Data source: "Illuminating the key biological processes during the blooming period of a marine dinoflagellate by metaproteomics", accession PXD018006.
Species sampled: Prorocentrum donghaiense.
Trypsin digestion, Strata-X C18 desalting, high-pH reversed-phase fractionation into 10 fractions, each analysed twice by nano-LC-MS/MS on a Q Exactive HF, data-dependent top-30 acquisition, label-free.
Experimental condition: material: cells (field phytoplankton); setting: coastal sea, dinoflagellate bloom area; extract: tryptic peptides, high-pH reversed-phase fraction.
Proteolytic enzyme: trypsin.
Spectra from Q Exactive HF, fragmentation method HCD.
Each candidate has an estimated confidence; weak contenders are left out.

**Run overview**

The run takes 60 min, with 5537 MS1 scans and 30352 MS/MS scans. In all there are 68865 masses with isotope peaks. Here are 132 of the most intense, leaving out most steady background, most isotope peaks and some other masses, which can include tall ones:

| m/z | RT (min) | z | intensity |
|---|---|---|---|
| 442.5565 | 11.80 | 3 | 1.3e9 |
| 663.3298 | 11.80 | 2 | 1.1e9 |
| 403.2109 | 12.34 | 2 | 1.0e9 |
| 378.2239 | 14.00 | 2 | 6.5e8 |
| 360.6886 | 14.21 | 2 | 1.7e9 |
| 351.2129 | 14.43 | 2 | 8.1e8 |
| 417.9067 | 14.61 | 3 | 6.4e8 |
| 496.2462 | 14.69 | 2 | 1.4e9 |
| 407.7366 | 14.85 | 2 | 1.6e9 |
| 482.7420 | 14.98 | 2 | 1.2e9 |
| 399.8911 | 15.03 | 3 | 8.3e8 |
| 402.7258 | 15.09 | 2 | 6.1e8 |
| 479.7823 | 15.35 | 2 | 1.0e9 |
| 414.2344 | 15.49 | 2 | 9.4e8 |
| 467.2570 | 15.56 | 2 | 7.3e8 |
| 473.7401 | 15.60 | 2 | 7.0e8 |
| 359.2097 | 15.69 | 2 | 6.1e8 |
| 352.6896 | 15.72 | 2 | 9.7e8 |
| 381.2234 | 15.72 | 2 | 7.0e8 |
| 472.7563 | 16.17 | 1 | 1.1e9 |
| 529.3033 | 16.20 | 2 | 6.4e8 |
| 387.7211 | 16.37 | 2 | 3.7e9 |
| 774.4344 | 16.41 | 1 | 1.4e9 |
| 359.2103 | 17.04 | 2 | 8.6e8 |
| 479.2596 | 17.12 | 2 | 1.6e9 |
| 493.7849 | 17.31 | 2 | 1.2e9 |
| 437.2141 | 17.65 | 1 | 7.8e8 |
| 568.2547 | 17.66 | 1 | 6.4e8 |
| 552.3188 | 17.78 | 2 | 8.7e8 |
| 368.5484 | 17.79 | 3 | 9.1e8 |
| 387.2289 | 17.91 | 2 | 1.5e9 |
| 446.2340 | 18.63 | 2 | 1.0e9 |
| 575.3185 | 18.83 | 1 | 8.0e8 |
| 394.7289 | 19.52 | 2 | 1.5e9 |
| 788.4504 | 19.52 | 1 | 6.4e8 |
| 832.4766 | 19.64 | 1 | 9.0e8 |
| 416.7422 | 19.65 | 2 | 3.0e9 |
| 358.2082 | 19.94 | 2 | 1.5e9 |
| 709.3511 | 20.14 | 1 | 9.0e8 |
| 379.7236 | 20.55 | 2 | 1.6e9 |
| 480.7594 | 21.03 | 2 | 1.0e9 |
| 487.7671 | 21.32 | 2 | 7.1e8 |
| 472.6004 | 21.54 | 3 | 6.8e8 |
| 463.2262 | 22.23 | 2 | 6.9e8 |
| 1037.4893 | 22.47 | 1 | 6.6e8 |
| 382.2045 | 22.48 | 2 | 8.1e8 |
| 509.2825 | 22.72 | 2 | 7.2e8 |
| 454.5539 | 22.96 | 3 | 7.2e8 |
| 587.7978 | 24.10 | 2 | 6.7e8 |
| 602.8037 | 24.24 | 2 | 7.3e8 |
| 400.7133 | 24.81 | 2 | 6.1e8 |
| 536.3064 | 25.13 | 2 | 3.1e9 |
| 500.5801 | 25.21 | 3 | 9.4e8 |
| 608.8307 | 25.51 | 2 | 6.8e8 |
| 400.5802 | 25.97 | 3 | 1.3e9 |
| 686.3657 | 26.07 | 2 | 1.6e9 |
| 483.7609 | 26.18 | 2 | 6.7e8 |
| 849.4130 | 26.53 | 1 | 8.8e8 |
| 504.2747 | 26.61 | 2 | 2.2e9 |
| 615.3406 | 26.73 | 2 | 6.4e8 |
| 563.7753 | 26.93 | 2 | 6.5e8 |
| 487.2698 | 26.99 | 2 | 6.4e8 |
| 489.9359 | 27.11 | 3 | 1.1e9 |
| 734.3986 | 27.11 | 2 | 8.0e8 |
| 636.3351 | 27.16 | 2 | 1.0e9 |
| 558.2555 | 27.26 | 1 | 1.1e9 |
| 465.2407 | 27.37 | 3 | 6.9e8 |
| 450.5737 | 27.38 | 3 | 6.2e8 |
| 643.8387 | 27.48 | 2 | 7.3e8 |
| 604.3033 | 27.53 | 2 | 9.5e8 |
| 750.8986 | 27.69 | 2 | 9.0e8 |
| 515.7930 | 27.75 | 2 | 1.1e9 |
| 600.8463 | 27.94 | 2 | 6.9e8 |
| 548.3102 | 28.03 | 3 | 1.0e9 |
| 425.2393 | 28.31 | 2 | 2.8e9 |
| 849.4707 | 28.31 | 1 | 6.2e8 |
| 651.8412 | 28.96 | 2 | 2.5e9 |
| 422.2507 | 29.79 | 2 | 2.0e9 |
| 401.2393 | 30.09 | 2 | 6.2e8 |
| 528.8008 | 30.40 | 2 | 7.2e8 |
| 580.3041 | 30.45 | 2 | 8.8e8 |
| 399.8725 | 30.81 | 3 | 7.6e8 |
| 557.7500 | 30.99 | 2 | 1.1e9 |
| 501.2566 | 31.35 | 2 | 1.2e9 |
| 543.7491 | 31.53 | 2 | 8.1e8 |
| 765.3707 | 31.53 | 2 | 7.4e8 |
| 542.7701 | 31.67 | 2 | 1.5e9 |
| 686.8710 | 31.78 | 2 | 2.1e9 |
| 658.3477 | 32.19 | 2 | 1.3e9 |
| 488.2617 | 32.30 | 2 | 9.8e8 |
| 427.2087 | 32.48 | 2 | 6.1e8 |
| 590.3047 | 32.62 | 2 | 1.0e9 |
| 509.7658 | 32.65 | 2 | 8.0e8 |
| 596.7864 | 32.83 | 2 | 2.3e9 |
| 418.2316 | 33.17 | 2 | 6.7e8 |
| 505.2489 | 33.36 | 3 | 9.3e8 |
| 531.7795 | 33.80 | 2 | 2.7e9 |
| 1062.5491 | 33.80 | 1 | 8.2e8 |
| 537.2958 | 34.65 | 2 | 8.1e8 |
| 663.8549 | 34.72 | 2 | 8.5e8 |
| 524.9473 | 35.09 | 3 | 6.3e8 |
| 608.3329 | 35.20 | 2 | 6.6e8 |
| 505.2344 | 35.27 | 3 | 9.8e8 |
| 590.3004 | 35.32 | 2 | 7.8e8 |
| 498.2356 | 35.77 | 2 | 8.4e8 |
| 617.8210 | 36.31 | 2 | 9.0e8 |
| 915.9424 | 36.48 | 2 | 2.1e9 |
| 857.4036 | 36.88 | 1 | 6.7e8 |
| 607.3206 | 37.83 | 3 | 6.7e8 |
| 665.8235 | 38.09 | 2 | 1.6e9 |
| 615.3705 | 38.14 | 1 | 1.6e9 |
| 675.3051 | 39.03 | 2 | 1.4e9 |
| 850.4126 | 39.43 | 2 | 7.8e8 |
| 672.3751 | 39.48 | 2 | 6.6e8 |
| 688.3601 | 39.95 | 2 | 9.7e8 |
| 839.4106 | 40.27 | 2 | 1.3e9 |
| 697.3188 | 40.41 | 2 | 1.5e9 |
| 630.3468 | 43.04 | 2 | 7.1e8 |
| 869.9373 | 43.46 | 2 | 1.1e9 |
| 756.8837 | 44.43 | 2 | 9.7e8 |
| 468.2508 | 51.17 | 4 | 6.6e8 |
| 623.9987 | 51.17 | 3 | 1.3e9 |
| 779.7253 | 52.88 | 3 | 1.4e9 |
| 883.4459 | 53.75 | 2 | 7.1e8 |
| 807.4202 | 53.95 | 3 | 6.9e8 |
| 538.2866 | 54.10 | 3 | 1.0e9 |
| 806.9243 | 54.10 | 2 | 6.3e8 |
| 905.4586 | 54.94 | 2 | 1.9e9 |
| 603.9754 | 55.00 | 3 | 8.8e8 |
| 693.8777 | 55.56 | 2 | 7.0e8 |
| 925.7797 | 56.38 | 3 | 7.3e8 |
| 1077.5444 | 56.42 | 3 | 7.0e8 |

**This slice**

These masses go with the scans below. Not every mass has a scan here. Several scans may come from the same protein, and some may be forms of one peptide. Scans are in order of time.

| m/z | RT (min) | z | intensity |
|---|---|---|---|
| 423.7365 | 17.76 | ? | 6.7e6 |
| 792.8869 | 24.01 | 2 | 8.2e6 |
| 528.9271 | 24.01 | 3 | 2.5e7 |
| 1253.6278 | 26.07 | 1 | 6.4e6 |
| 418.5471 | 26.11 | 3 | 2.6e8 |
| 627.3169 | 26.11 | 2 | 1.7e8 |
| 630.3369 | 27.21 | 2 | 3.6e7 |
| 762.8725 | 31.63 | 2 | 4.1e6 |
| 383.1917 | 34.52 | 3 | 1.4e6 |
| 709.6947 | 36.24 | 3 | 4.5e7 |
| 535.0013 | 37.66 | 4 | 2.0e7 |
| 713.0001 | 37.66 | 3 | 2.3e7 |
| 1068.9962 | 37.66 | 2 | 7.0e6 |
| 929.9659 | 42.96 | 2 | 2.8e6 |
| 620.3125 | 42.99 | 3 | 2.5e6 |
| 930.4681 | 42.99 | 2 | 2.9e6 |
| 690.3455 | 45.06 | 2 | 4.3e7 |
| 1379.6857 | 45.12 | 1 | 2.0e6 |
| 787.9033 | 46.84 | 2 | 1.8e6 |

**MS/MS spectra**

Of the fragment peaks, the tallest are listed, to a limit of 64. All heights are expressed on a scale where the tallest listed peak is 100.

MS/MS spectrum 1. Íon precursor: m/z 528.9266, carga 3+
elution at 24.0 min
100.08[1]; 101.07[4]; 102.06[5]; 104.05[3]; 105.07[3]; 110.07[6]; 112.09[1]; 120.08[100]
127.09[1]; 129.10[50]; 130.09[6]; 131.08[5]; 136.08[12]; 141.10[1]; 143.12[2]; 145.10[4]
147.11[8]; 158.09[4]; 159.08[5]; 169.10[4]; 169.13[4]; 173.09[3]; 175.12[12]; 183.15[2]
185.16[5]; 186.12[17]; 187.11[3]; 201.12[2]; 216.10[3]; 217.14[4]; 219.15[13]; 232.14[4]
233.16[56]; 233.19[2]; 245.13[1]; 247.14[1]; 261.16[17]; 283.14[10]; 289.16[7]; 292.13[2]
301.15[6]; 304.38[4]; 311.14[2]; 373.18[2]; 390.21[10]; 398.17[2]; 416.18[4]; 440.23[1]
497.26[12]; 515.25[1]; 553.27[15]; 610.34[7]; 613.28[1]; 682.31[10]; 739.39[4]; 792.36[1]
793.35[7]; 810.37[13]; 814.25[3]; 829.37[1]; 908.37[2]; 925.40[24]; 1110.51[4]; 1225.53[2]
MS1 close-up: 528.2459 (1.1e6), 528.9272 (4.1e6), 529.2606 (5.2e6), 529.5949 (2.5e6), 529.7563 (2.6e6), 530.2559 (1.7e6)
Candidates, best first:
  LFVDGKDQEYTGGR [99%]
Source protein: Protein disulfide-isomerase (PCOR1329_LOCUS60457, A0ABN9VTN5, Prorocentrum cordatum)
Peak annotations: 101.07: immonium Q | 102.06: immonium E | 112.09: immonium R-NH3 | 120.08: immonium F | 131.08: int(TG-CO) | 136.08: immonium Y | 158.09: y1-NH3+ | 159.08: int(TG) | 175.12: y1+ | 186.12: int(GK) | 216.10: int(TGG) | 219.15: int(FV-CO) | 232.14: y2+ | 233.16: a2+ | 247.14: int(FV) | 261.16: b2+ | 289.16: y3+ | 301.15: int(DGK) | 373.18: y4-NH3+ | 390.21: y4+ | 416.18: int(DGKD) | 553.27: y5+ | 613.28: y11++ | 682.31: y6+ | 792.36: y7-H2O+ | 793.35: y7-NH3+ | 810.37: y7+ | 908.37: y8-NH3+ | 925.40: y8+ | 1110.51: y10+ | 1225.53: y11+

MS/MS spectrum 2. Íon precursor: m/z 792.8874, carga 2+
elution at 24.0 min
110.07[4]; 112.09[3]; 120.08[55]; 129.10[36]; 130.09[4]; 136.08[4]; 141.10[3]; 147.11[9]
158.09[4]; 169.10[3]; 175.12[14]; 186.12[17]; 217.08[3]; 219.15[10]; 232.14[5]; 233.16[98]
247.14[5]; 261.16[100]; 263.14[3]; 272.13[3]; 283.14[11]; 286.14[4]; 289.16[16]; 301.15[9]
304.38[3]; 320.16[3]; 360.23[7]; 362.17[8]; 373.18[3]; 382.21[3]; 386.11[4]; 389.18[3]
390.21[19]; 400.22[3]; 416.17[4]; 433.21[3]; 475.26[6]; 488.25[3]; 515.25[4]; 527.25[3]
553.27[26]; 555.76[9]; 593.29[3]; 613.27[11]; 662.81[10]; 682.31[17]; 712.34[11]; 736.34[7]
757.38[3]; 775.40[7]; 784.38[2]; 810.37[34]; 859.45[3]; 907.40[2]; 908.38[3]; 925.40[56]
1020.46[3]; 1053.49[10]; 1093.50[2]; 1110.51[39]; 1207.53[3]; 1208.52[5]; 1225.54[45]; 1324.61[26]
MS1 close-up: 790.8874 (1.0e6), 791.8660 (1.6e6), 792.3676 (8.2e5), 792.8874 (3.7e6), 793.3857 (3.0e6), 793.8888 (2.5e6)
The same neutral mass as scan 1, at another charge and at about the same time. The peaks in common include that scan's y4+, y5+, y6+, y7+, y8+, y10+, y11+ and y11++.
Candidates, best first:
  LFVDGKDQEYTGGR [99%]
Source protein: Protein disulfide-isomerase (PCOR1329_LOCUS60457, A0ABN9VTN5, Prorocentrum cordatum)
Peak annotations: 112.09: immonium R-NH3 | 120.08: immonium F | 136.08: immonium Y | 158.09: y1-NH3+ | 175.12: y1+ | 186.12: int(GK) | 219.15: int(FV-CO) | 232.14: y2+ | 233.16: a2+ | 247.14: int(FV) | 261.16: b2+ | 289.16: y3+ | 301.15: int(DGK) | 360.23: b3+ | 362.17: int(FVD) | 373.18: y4-NH3+ | 390.21: y4+ | 400.22: int(VDGK) | 416.17: int(DGKD) | 475.26: b4+ | 527.25: y9++ | 553.27: y5+ | 555.76: y10++ | 613.27: y11++ | 662.81: y12++ | 682.31: y6+ | 736.34: y13++ | 757.38: b7-H2O+ | 775.40: b7+ | 810.37: y7+ | 907.40: y8-H2O+ | 925.40: y8+ | 1053.49: y9+ | 1110.51: y10+ | 1207.53: y11-H2O+ | 1208.52: y11-NH3+ | 1225.54: y11+ | 1324.61: y12+

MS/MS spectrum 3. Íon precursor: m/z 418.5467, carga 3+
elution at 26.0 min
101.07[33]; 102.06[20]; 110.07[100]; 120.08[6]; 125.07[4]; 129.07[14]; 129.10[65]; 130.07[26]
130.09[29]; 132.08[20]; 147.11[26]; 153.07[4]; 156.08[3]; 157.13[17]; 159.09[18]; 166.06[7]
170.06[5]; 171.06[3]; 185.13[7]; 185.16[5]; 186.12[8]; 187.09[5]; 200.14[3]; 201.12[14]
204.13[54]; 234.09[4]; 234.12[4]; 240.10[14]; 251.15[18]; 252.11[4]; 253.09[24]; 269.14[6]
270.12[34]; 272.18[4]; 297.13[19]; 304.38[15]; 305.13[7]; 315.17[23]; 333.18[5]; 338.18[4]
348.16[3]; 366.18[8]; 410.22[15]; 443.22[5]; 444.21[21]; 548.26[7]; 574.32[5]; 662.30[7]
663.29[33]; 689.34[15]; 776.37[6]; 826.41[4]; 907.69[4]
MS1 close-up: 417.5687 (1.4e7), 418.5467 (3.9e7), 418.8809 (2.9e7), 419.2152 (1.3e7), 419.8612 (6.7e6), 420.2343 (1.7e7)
Candidates, best first:
  QWIHDLQEGK [98%]
Source protein: D-fructose-1,6-bisphosphate 1-phosphohydrolase (PCOR1329_LOCUS15408, A0ABN9QVU0, Prorocentrum cordatum)
Peak annotations: 101.07: a1+ | 102.06: immonium E | 110.07: immonium H | 129.10: y1-H2O+ | 130.09: y1-NH3+ | 147.11: y1+ | 159.09: immonium W | 186.12: y2-H2O+ | 204.13: y2+ | 251.15: int(IH) | 253.09: int(HD) | 297.13: b2-H2O+ | 315.17: y3-H2O+ | 333.18: y3+ | 366.18: int(IHD) | 410.22: b3-H2O+ | 443.22: y4-H2O+ | 444.21: y4-NH3+ | 548.26: b4-NH3+ | 574.32: y5+ | 662.30: b5-H2O+ | 663.29: b5-NH3+ | 689.34: y6+ | 776.37: b6-NH3+ | 826.41: y7+

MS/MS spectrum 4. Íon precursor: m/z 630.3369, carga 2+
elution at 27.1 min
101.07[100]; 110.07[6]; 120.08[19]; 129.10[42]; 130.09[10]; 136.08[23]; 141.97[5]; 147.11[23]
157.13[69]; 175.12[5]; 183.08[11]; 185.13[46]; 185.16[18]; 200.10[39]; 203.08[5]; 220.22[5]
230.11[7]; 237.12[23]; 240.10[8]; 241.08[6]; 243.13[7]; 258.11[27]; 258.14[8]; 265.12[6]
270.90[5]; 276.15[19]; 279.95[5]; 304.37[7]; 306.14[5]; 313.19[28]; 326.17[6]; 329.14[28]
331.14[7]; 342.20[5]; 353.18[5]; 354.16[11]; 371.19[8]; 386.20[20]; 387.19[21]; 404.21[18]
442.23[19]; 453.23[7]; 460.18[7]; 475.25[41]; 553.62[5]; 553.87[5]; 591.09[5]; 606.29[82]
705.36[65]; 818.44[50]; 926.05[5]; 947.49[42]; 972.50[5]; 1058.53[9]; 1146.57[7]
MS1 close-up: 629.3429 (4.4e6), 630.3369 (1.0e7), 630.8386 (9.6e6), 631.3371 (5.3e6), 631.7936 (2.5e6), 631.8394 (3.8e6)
Candidates, best first:
  LAQELVMAQEK [99%]
Source protein: Uncharacterized protein (PCOR1329_LOCUS4777, A0ABN9PPY8, Prorocentrum cordatum)
Peak annotations: 101.07: immonium Q | 129.10: y1-H2O+ | 130.09: y1-NH3+ | 147.11: y1+ | 157.13: a2+ | 185.13: b2+ | 200.10: int(AQ) | 203.08: int(MA) | 230.11: int(QE-CO) | 240.10: int(QE-H2O) | 243.13: int(EL) | 258.11: int(QE) | 258.14: y2-H2O+ | 276.15: y2+ | 313.19: b3+ | 329.14: int(AQE) | 331.14: int(MAQ) | 342.20: int(ELV) | 353.18: int(QEL-H2O) | 371.19: int(QEL) | 386.20: y3-H2O+ | 387.19: y3-NH3+ | 404.21: y3+ | 442.23: b4+ | 475.25: y4+ | 606.29: y5+ | 705.36: y6+ | 818.44: y7+ | 947.49: y8+ | 1146.57: y10+

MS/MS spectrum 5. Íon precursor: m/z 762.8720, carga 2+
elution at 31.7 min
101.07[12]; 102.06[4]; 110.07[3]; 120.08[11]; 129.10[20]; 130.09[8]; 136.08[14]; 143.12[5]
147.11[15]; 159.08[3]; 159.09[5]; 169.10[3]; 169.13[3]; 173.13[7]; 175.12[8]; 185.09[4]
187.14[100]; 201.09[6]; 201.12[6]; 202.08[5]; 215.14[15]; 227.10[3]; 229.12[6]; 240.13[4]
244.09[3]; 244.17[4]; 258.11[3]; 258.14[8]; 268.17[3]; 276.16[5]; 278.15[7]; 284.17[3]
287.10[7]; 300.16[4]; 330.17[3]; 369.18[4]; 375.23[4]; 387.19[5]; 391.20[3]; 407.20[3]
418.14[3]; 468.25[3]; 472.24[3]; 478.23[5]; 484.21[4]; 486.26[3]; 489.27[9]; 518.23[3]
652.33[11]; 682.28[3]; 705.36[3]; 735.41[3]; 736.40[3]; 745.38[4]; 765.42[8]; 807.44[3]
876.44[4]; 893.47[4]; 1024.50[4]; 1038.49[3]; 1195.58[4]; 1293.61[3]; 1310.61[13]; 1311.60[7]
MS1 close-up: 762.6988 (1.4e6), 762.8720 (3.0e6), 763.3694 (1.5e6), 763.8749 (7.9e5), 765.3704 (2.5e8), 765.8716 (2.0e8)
Candidates, best first:
  TIDGNMQLYNVEK [99%]
Source protein: Clathrin heavy chain (PCOR1329_LOCUS22680, A0ABN9RQ16, Prorocentrum cordatum)
Peak annotations: 101.07: immonium Q | 102.06: immonium E | 129.10: y1-H2O+ | 130.09: y1-NH3+ | 136.08: immonium Y | 147.11: y1+ | 187.14: a2+ | 201.12: int(ID-CO) | 215.14: b2+ | 229.12: int(ID) | 258.14: y2-H2O+ | 276.16: y2+ | 287.10: int(DGN) | 330.17: b3+ | 369.18: b4-H2O+ | 375.23: y3+ | 387.19: b4+ | 391.20: int(LYN) | 418.14: int(DGNM) | 472.24: y4-NH3+ | 484.21: b5-NH3+ | 489.27: y4+ | 652.33: y5+ | 765.42: y6+ | 876.44: y7-NH3+ | 893.47: y7+ | 1024.50: y8+ | 1195.58: y10+ | 1310.61: y11+

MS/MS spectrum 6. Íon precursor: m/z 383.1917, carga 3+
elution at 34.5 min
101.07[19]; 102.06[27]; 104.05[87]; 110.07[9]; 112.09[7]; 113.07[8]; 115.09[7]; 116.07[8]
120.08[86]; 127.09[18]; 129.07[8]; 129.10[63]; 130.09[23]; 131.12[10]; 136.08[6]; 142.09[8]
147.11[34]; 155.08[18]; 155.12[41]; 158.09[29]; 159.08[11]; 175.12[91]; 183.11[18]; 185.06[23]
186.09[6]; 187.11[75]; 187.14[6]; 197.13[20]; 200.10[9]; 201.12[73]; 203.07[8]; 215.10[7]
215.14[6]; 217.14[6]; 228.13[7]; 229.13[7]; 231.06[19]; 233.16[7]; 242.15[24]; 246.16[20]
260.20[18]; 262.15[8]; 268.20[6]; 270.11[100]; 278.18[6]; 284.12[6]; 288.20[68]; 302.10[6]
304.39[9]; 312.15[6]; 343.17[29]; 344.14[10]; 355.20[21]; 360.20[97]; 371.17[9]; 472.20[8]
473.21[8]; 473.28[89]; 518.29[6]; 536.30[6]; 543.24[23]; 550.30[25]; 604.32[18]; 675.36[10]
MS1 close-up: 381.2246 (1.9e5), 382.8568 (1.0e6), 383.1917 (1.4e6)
Candidates, best first:
  DDLQAMINAR via the M+1 peak [99%]
Source protein: C3H1-type domain-containing protein (PCOR1329_LOCUS75447, A0ABN9XCA4, Prorocentrum cordatum)
Peak annotations: 101.07: immonium Q | 104.05: immonium M | 112.09: immonium R-NH3 | 158.09: y1-NH3+ | 175.12: y1+ | 203.07: a2+ | 229.13: y2-NH3+ | 231.06: b2+ | 246.16: y2+ | 343.17: y3-NH3+ | 344.14: b3+ | 360.20: y3+ | 472.20: b4+ | 473.28: y4+ | 543.24: b5+ | 604.32: y5+ | 675.36: y6+

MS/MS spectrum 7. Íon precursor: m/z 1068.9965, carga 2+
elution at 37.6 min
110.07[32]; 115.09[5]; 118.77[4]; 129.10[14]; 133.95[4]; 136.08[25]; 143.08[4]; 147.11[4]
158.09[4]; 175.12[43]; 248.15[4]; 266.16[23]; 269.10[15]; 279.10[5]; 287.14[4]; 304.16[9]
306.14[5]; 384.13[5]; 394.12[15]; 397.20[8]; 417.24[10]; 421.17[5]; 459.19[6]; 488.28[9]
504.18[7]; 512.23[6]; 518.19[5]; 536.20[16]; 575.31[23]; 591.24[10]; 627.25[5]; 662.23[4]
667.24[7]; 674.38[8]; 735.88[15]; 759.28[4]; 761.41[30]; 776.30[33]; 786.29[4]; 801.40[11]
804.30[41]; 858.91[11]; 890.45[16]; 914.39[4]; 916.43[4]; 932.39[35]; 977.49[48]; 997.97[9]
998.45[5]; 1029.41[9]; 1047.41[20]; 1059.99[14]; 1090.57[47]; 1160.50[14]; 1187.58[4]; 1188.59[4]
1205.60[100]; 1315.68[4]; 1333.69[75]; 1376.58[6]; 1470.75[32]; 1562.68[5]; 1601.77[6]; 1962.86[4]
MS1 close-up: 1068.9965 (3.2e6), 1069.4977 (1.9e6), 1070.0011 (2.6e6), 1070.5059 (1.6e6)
Candidates, best first:
  AAYDDMHKDLSESVSALER [99%]
Source protein: Selenoprotein O (PCOR1329_LOCUS41542, A0ABN9TR72, Prorocentrum cordatum)
Peak annotations: 110.07: immonium H | 115.09: a2+ | 136.08: immonium Y | 143.08: b2+ | 158.09: y1-NH3+ | 175.12: y1+ | 266.16: int(HK) | 269.10: int(MH) | 279.10: int(YD) | 287.14: y2-NH3+ | 304.16: y2+ | 306.14: b3+ | 384.13: int(DMH) | 394.12: int(YDD) | 397.20: int(MHK) | 417.24: y3+ | 421.17: b4+ | 488.28: y4+ | 512.23: int(DMHK) | 518.19: b5-H2O+ | 536.20: b5+ | 575.31: y5+ | 667.24: b6+ | 674.38: y6+ | 735.88: y13++ | 761.41: y7+ | 776.30: a7+ | 786.29: b7-H2O+ | 801.40: y14++ | 804.30: b7+ | 858.91: y15++ | 890.45: y8+ | 914.39: b8-H2O+ | 916.43: y16++ | 932.39: b8+ | 977.49: y9+ | 997.97: y17++ | 1029.41: b9-H2O+ | 1047.41: b9+ | 1059.99: precursor-H2O++ | 1090.57: y10+ | 1160.50: b10+ | 1187.58: y11-H2O+ | 1188.59: y11-H2O+ iso1 | 1205.60: y11+ | 1315.68: y12-H2O+ | 1333.69: y12+ | 1376.58: b12+ | 1470.75: y13+ | 1562.68: b14+ | 1962.86: b18+

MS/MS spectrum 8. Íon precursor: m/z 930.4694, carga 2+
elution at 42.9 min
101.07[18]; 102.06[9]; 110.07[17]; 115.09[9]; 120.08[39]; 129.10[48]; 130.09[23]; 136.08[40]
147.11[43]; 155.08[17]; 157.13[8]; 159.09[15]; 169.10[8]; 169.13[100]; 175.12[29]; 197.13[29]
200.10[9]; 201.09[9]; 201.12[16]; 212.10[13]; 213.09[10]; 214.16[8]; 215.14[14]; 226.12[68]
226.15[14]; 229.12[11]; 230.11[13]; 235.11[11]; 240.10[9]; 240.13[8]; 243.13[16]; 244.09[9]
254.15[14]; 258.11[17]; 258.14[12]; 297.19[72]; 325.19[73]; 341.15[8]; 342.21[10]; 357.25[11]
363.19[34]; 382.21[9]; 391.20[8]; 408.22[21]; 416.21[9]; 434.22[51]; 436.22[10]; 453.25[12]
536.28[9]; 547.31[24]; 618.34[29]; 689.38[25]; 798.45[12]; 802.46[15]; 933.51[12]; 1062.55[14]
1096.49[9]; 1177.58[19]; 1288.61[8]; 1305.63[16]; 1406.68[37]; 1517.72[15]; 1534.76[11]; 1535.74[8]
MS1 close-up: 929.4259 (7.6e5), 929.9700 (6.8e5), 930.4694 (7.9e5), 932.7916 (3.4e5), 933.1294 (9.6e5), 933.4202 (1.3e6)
Candidates, best first:
  AGPVQTQDEMLAAIASEK via the M+1 peak [99%]
Source protein: PDZ domain-containing protein (PCOR1329_LOCUS39510, A0ABN9TIS0, Prorocentrum cordatum)
Peak annotations: 101.07: a2+ | 102.06: immonium E | 129.10: y1-H2O+ | 130.09: y1-NH3+ | 147.11: y1+ | 155.08: int(GP) | 169.13: int(PV-CO) | 197.13: int(PV) | 212.10: int(QT-H2O) | 226.12: b3+ | 230.11: int(QT) | 244.09: int(QD) | 254.15: int(GPV) | 258.14: y2-H2O+ | 297.19: a4+ | 325.19: b4+ | 363.19: y3+ | 382.21: int(GPVQ) | 416.21: y4-H2O+ | 434.22: y4+ | 436.22: b5-NH3+ | 453.25: b5+ | 536.28: b6-H2O+ | 547.31: y5+ | 618.34: y6+ | 689.38: y7+ | 802.46: y8+ | 933.51: y9+ | 1062.55: y10+ | 1177.58: y11+ | 1288.61: y12-NH3+ | 1305.63: y12+ | 1406.68: y13+ | 1517.72: y14-NH3+

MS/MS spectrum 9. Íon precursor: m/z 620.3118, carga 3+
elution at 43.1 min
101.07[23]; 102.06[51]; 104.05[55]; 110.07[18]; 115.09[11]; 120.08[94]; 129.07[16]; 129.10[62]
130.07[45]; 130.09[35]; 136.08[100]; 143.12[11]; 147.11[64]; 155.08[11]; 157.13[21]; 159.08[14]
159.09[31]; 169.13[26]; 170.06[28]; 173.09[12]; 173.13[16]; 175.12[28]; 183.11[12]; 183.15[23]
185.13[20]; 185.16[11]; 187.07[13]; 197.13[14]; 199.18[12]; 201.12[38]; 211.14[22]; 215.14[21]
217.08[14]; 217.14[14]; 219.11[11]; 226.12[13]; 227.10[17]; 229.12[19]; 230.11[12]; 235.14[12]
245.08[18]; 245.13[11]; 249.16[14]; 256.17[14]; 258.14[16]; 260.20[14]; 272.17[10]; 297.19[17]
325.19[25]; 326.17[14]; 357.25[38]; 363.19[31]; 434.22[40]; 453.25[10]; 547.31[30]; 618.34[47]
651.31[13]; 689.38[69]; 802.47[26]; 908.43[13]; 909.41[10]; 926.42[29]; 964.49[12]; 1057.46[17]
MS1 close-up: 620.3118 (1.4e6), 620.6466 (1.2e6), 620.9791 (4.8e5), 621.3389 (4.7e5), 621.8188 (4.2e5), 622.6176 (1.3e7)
Candidates, best first:
  AGPVQTQDEMLAAIASEK [99%]
Source protein: PDZ domain-containing protein (PCOR1329_LOCUS39510, A0ABN9TIS0, Prorocentrum cordatum)
Peak annotations: 101.07: a2+ | 102.06: immonium E | 104.05: immonium M | 129.07: b2+ | 129.10: y1-H2O+ | 130.09: y1-NH3+ | 147.11: y1+ | 173.09: y3-H2O++ | 226.12: b3+ | 256.17: int(LAA) | 258.14: y2-H2O+ | 297.19: a4+ | 325.19: b4+ | 363.19: y3+ | 434.22: y4+ | 453.25: b5+ | 547.31: y5+ | 618.34: y6+ | 689.38: y7+ | 802.47: y8+ | 926.42: b9+ | 1057.46: b10+

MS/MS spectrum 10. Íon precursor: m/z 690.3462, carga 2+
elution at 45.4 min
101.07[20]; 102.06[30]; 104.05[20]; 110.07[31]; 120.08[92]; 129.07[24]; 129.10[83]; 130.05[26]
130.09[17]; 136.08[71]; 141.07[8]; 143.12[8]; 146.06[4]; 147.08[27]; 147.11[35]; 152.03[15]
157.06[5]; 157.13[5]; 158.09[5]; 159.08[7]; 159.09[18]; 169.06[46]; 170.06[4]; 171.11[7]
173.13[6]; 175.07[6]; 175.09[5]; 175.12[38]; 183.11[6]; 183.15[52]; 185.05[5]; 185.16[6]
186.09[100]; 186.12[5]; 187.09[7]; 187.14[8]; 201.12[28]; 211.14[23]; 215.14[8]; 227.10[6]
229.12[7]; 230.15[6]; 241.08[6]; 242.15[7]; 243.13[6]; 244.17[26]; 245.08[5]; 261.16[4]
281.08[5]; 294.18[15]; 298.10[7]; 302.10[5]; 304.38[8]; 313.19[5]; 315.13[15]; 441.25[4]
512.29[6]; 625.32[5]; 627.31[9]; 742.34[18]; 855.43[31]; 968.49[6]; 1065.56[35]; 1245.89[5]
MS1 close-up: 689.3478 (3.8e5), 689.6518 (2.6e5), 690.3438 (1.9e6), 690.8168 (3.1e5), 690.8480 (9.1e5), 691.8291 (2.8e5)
Candidates, best first:
  GQEPIIDDAFFK [99%]
Source protein: CS domain-containing protein (PCOR1329_LOCUS46790, A0ABN9UCL2, Prorocentrum cordatum)
Peak annotations: 101.07: immonium Q | 102.06: immonium E | 120.08: immonium F | 129.10: y1-H2O+ | 130.09: y1-NH3+ | 147.11: y1+ | 158.09: a2+ | 169.06: b2-NH3+ | 186.09: b2+ | 187.09: b2+ iso1 | 294.18: y2+ | 298.10: b3-NH3+ | 302.10: int(DDA) | 315.13: b3+ | 441.25: y3+ | 512.29: y4+ | 625.32: int(PIIDDA) | 627.31: y5+ | 742.34: y6+ | 1065.56: y9+

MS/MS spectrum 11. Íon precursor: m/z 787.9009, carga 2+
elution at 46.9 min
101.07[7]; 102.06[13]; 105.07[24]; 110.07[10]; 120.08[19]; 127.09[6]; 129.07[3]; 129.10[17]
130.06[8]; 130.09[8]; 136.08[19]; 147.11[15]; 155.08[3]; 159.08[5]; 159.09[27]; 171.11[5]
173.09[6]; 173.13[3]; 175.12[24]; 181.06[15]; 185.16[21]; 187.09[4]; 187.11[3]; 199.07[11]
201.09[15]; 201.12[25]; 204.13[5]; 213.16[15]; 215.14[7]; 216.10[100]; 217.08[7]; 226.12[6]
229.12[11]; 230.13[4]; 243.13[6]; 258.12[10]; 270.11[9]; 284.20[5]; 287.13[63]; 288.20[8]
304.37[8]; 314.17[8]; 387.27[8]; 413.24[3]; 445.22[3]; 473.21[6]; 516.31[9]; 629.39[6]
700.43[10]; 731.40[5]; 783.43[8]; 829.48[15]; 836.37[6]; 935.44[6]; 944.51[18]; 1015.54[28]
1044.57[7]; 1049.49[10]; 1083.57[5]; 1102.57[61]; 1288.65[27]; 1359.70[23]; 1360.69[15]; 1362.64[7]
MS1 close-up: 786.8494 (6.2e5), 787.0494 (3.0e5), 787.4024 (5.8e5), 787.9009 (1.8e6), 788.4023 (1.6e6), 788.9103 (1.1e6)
Candidates, best first:
  SQAWSADEALEVLR [90%]
Source protein: Uncharacterized protein (PCOR1329_LOCUS82559, A0ABN9Y4V7, Prorocentrum cordatum)
Peak annotations: 101.07: immonium Q | 102.06: immonium E | 159.08: int(SA) | 159.09: immonium W | 173.09: int(EA-CO) | 175.12: y1+ | 185.16: int(VL-CO) | 199.07: b2-NH3+ | 201.09: int(EA) | 201.12: int(EV-CO) | 213.16: int(VL) | 215.14: int(LE-CO) | 216.10: b2+ | 229.12: int(EV) | 230.13: int(AW-CO) | 243.13: int(LE) | 258.12: int(AW) | 270.11: b3-NH3+ | 287.13: b3+ | 288.20: y2+ | 314.17: int(EAL) | 387.27: y3+ | 413.24: int(ALEV) | 445.22: a4+ | 473.21: b4+ | 516.31: y4+ | 629.39: y5+ | 700.43: y6+ | 829.48: y7+ | 944.51: y8+ | 1015.54: y9+ | 1102.57: y10+ | 1288.65: y11+ | 1359.70: y12+

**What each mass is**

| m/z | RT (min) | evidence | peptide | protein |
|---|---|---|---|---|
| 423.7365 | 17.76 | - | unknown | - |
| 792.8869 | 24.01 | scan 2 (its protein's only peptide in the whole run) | LFVDGKDQEYTGGR | Protein disulfide-isomerase (A0ABN9VTN5) (rests on one peptide) |
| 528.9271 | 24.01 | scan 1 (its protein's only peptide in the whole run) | LFVDGKDQEYTGGR | Protein disulfide-isomerase (A0ABN9VTN5) (rests on one peptide) |
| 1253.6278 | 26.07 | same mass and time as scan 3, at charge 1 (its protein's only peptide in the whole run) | QWIHDLQEGK | D-fructose-1,6-bisphosphate 1-phosphohydrolase (A0ABN9QVU0) (rests on one peptide) |
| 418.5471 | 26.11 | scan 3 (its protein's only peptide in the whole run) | QWIHDLQEGK | D-fructose-1,6-bisphosphate 1-phosphohydrolase (A0ABN9QVU0) (rests on one peptide) |
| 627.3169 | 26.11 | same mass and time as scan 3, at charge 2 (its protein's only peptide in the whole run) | QWIHDLQEGK | D-fructose-1,6-bisphosphate 1-phosphohydrolase (A0ABN9QVU0) (rests on one peptide) |
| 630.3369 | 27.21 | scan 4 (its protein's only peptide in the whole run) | LAQELVMAQEK | Uncharacterized protein (A0ABN9PPY8) (rests on one peptide) |
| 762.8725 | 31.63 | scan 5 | TIDGNMQLYNVEK | Clathrin heavy chain (A0ABN9RQ16) |
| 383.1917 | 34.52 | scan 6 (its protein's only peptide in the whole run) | DDLQAMINAR via the M+1 peak | C3H1-type domain-containing protein (A0ABN9XCA4) (rests on one peptide) |
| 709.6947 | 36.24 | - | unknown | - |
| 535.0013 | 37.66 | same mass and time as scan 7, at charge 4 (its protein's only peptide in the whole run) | AAYDDMHKDLSESVSALER | Selenoprotein O (A0ABN9TR72) (rests on one peptide) |
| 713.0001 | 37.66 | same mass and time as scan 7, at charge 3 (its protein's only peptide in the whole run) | AAYDDMHKDLSESVSALER | Selenoprotein O (A0ABN9TR72) (rests on one peptide) |
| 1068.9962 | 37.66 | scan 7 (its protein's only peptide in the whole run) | AAYDDMHKDLSESVSALER | Selenoprotein O (A0ABN9TR72) (rests on one peptide) |
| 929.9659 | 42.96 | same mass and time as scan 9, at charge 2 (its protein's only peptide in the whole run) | AGPVQTQDEMLAAIASEK | PDZ domain-containing protein (A0ABN9TIS0) (rests on one peptide) |
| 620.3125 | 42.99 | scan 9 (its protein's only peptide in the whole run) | AGPVQTQDEMLAAIASEK | PDZ domain-containing protein (A0ABN9TIS0) (rests on one peptide) |
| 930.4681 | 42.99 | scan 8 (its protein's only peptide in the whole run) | AGPVQTQDEMLAAIASEK via the M+1 peak | PDZ domain-containing protein (A0ABN9TIS0) (rests on one peptide) |
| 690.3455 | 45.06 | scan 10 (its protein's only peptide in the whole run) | GQEPIIDDAFFK | CS domain-containing protein (A0ABN9UCL2) (rests on one peptide) |
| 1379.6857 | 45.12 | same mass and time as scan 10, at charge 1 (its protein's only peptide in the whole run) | GQEPIIDDAFFK | CS domain-containing protein (A0ABN9UCL2) (rests on one peptide) |
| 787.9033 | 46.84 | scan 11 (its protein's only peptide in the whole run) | SQAWSADEALEVLR | Uncharacterized protein (A0ABN9Y4V7) (rests on one peptide) |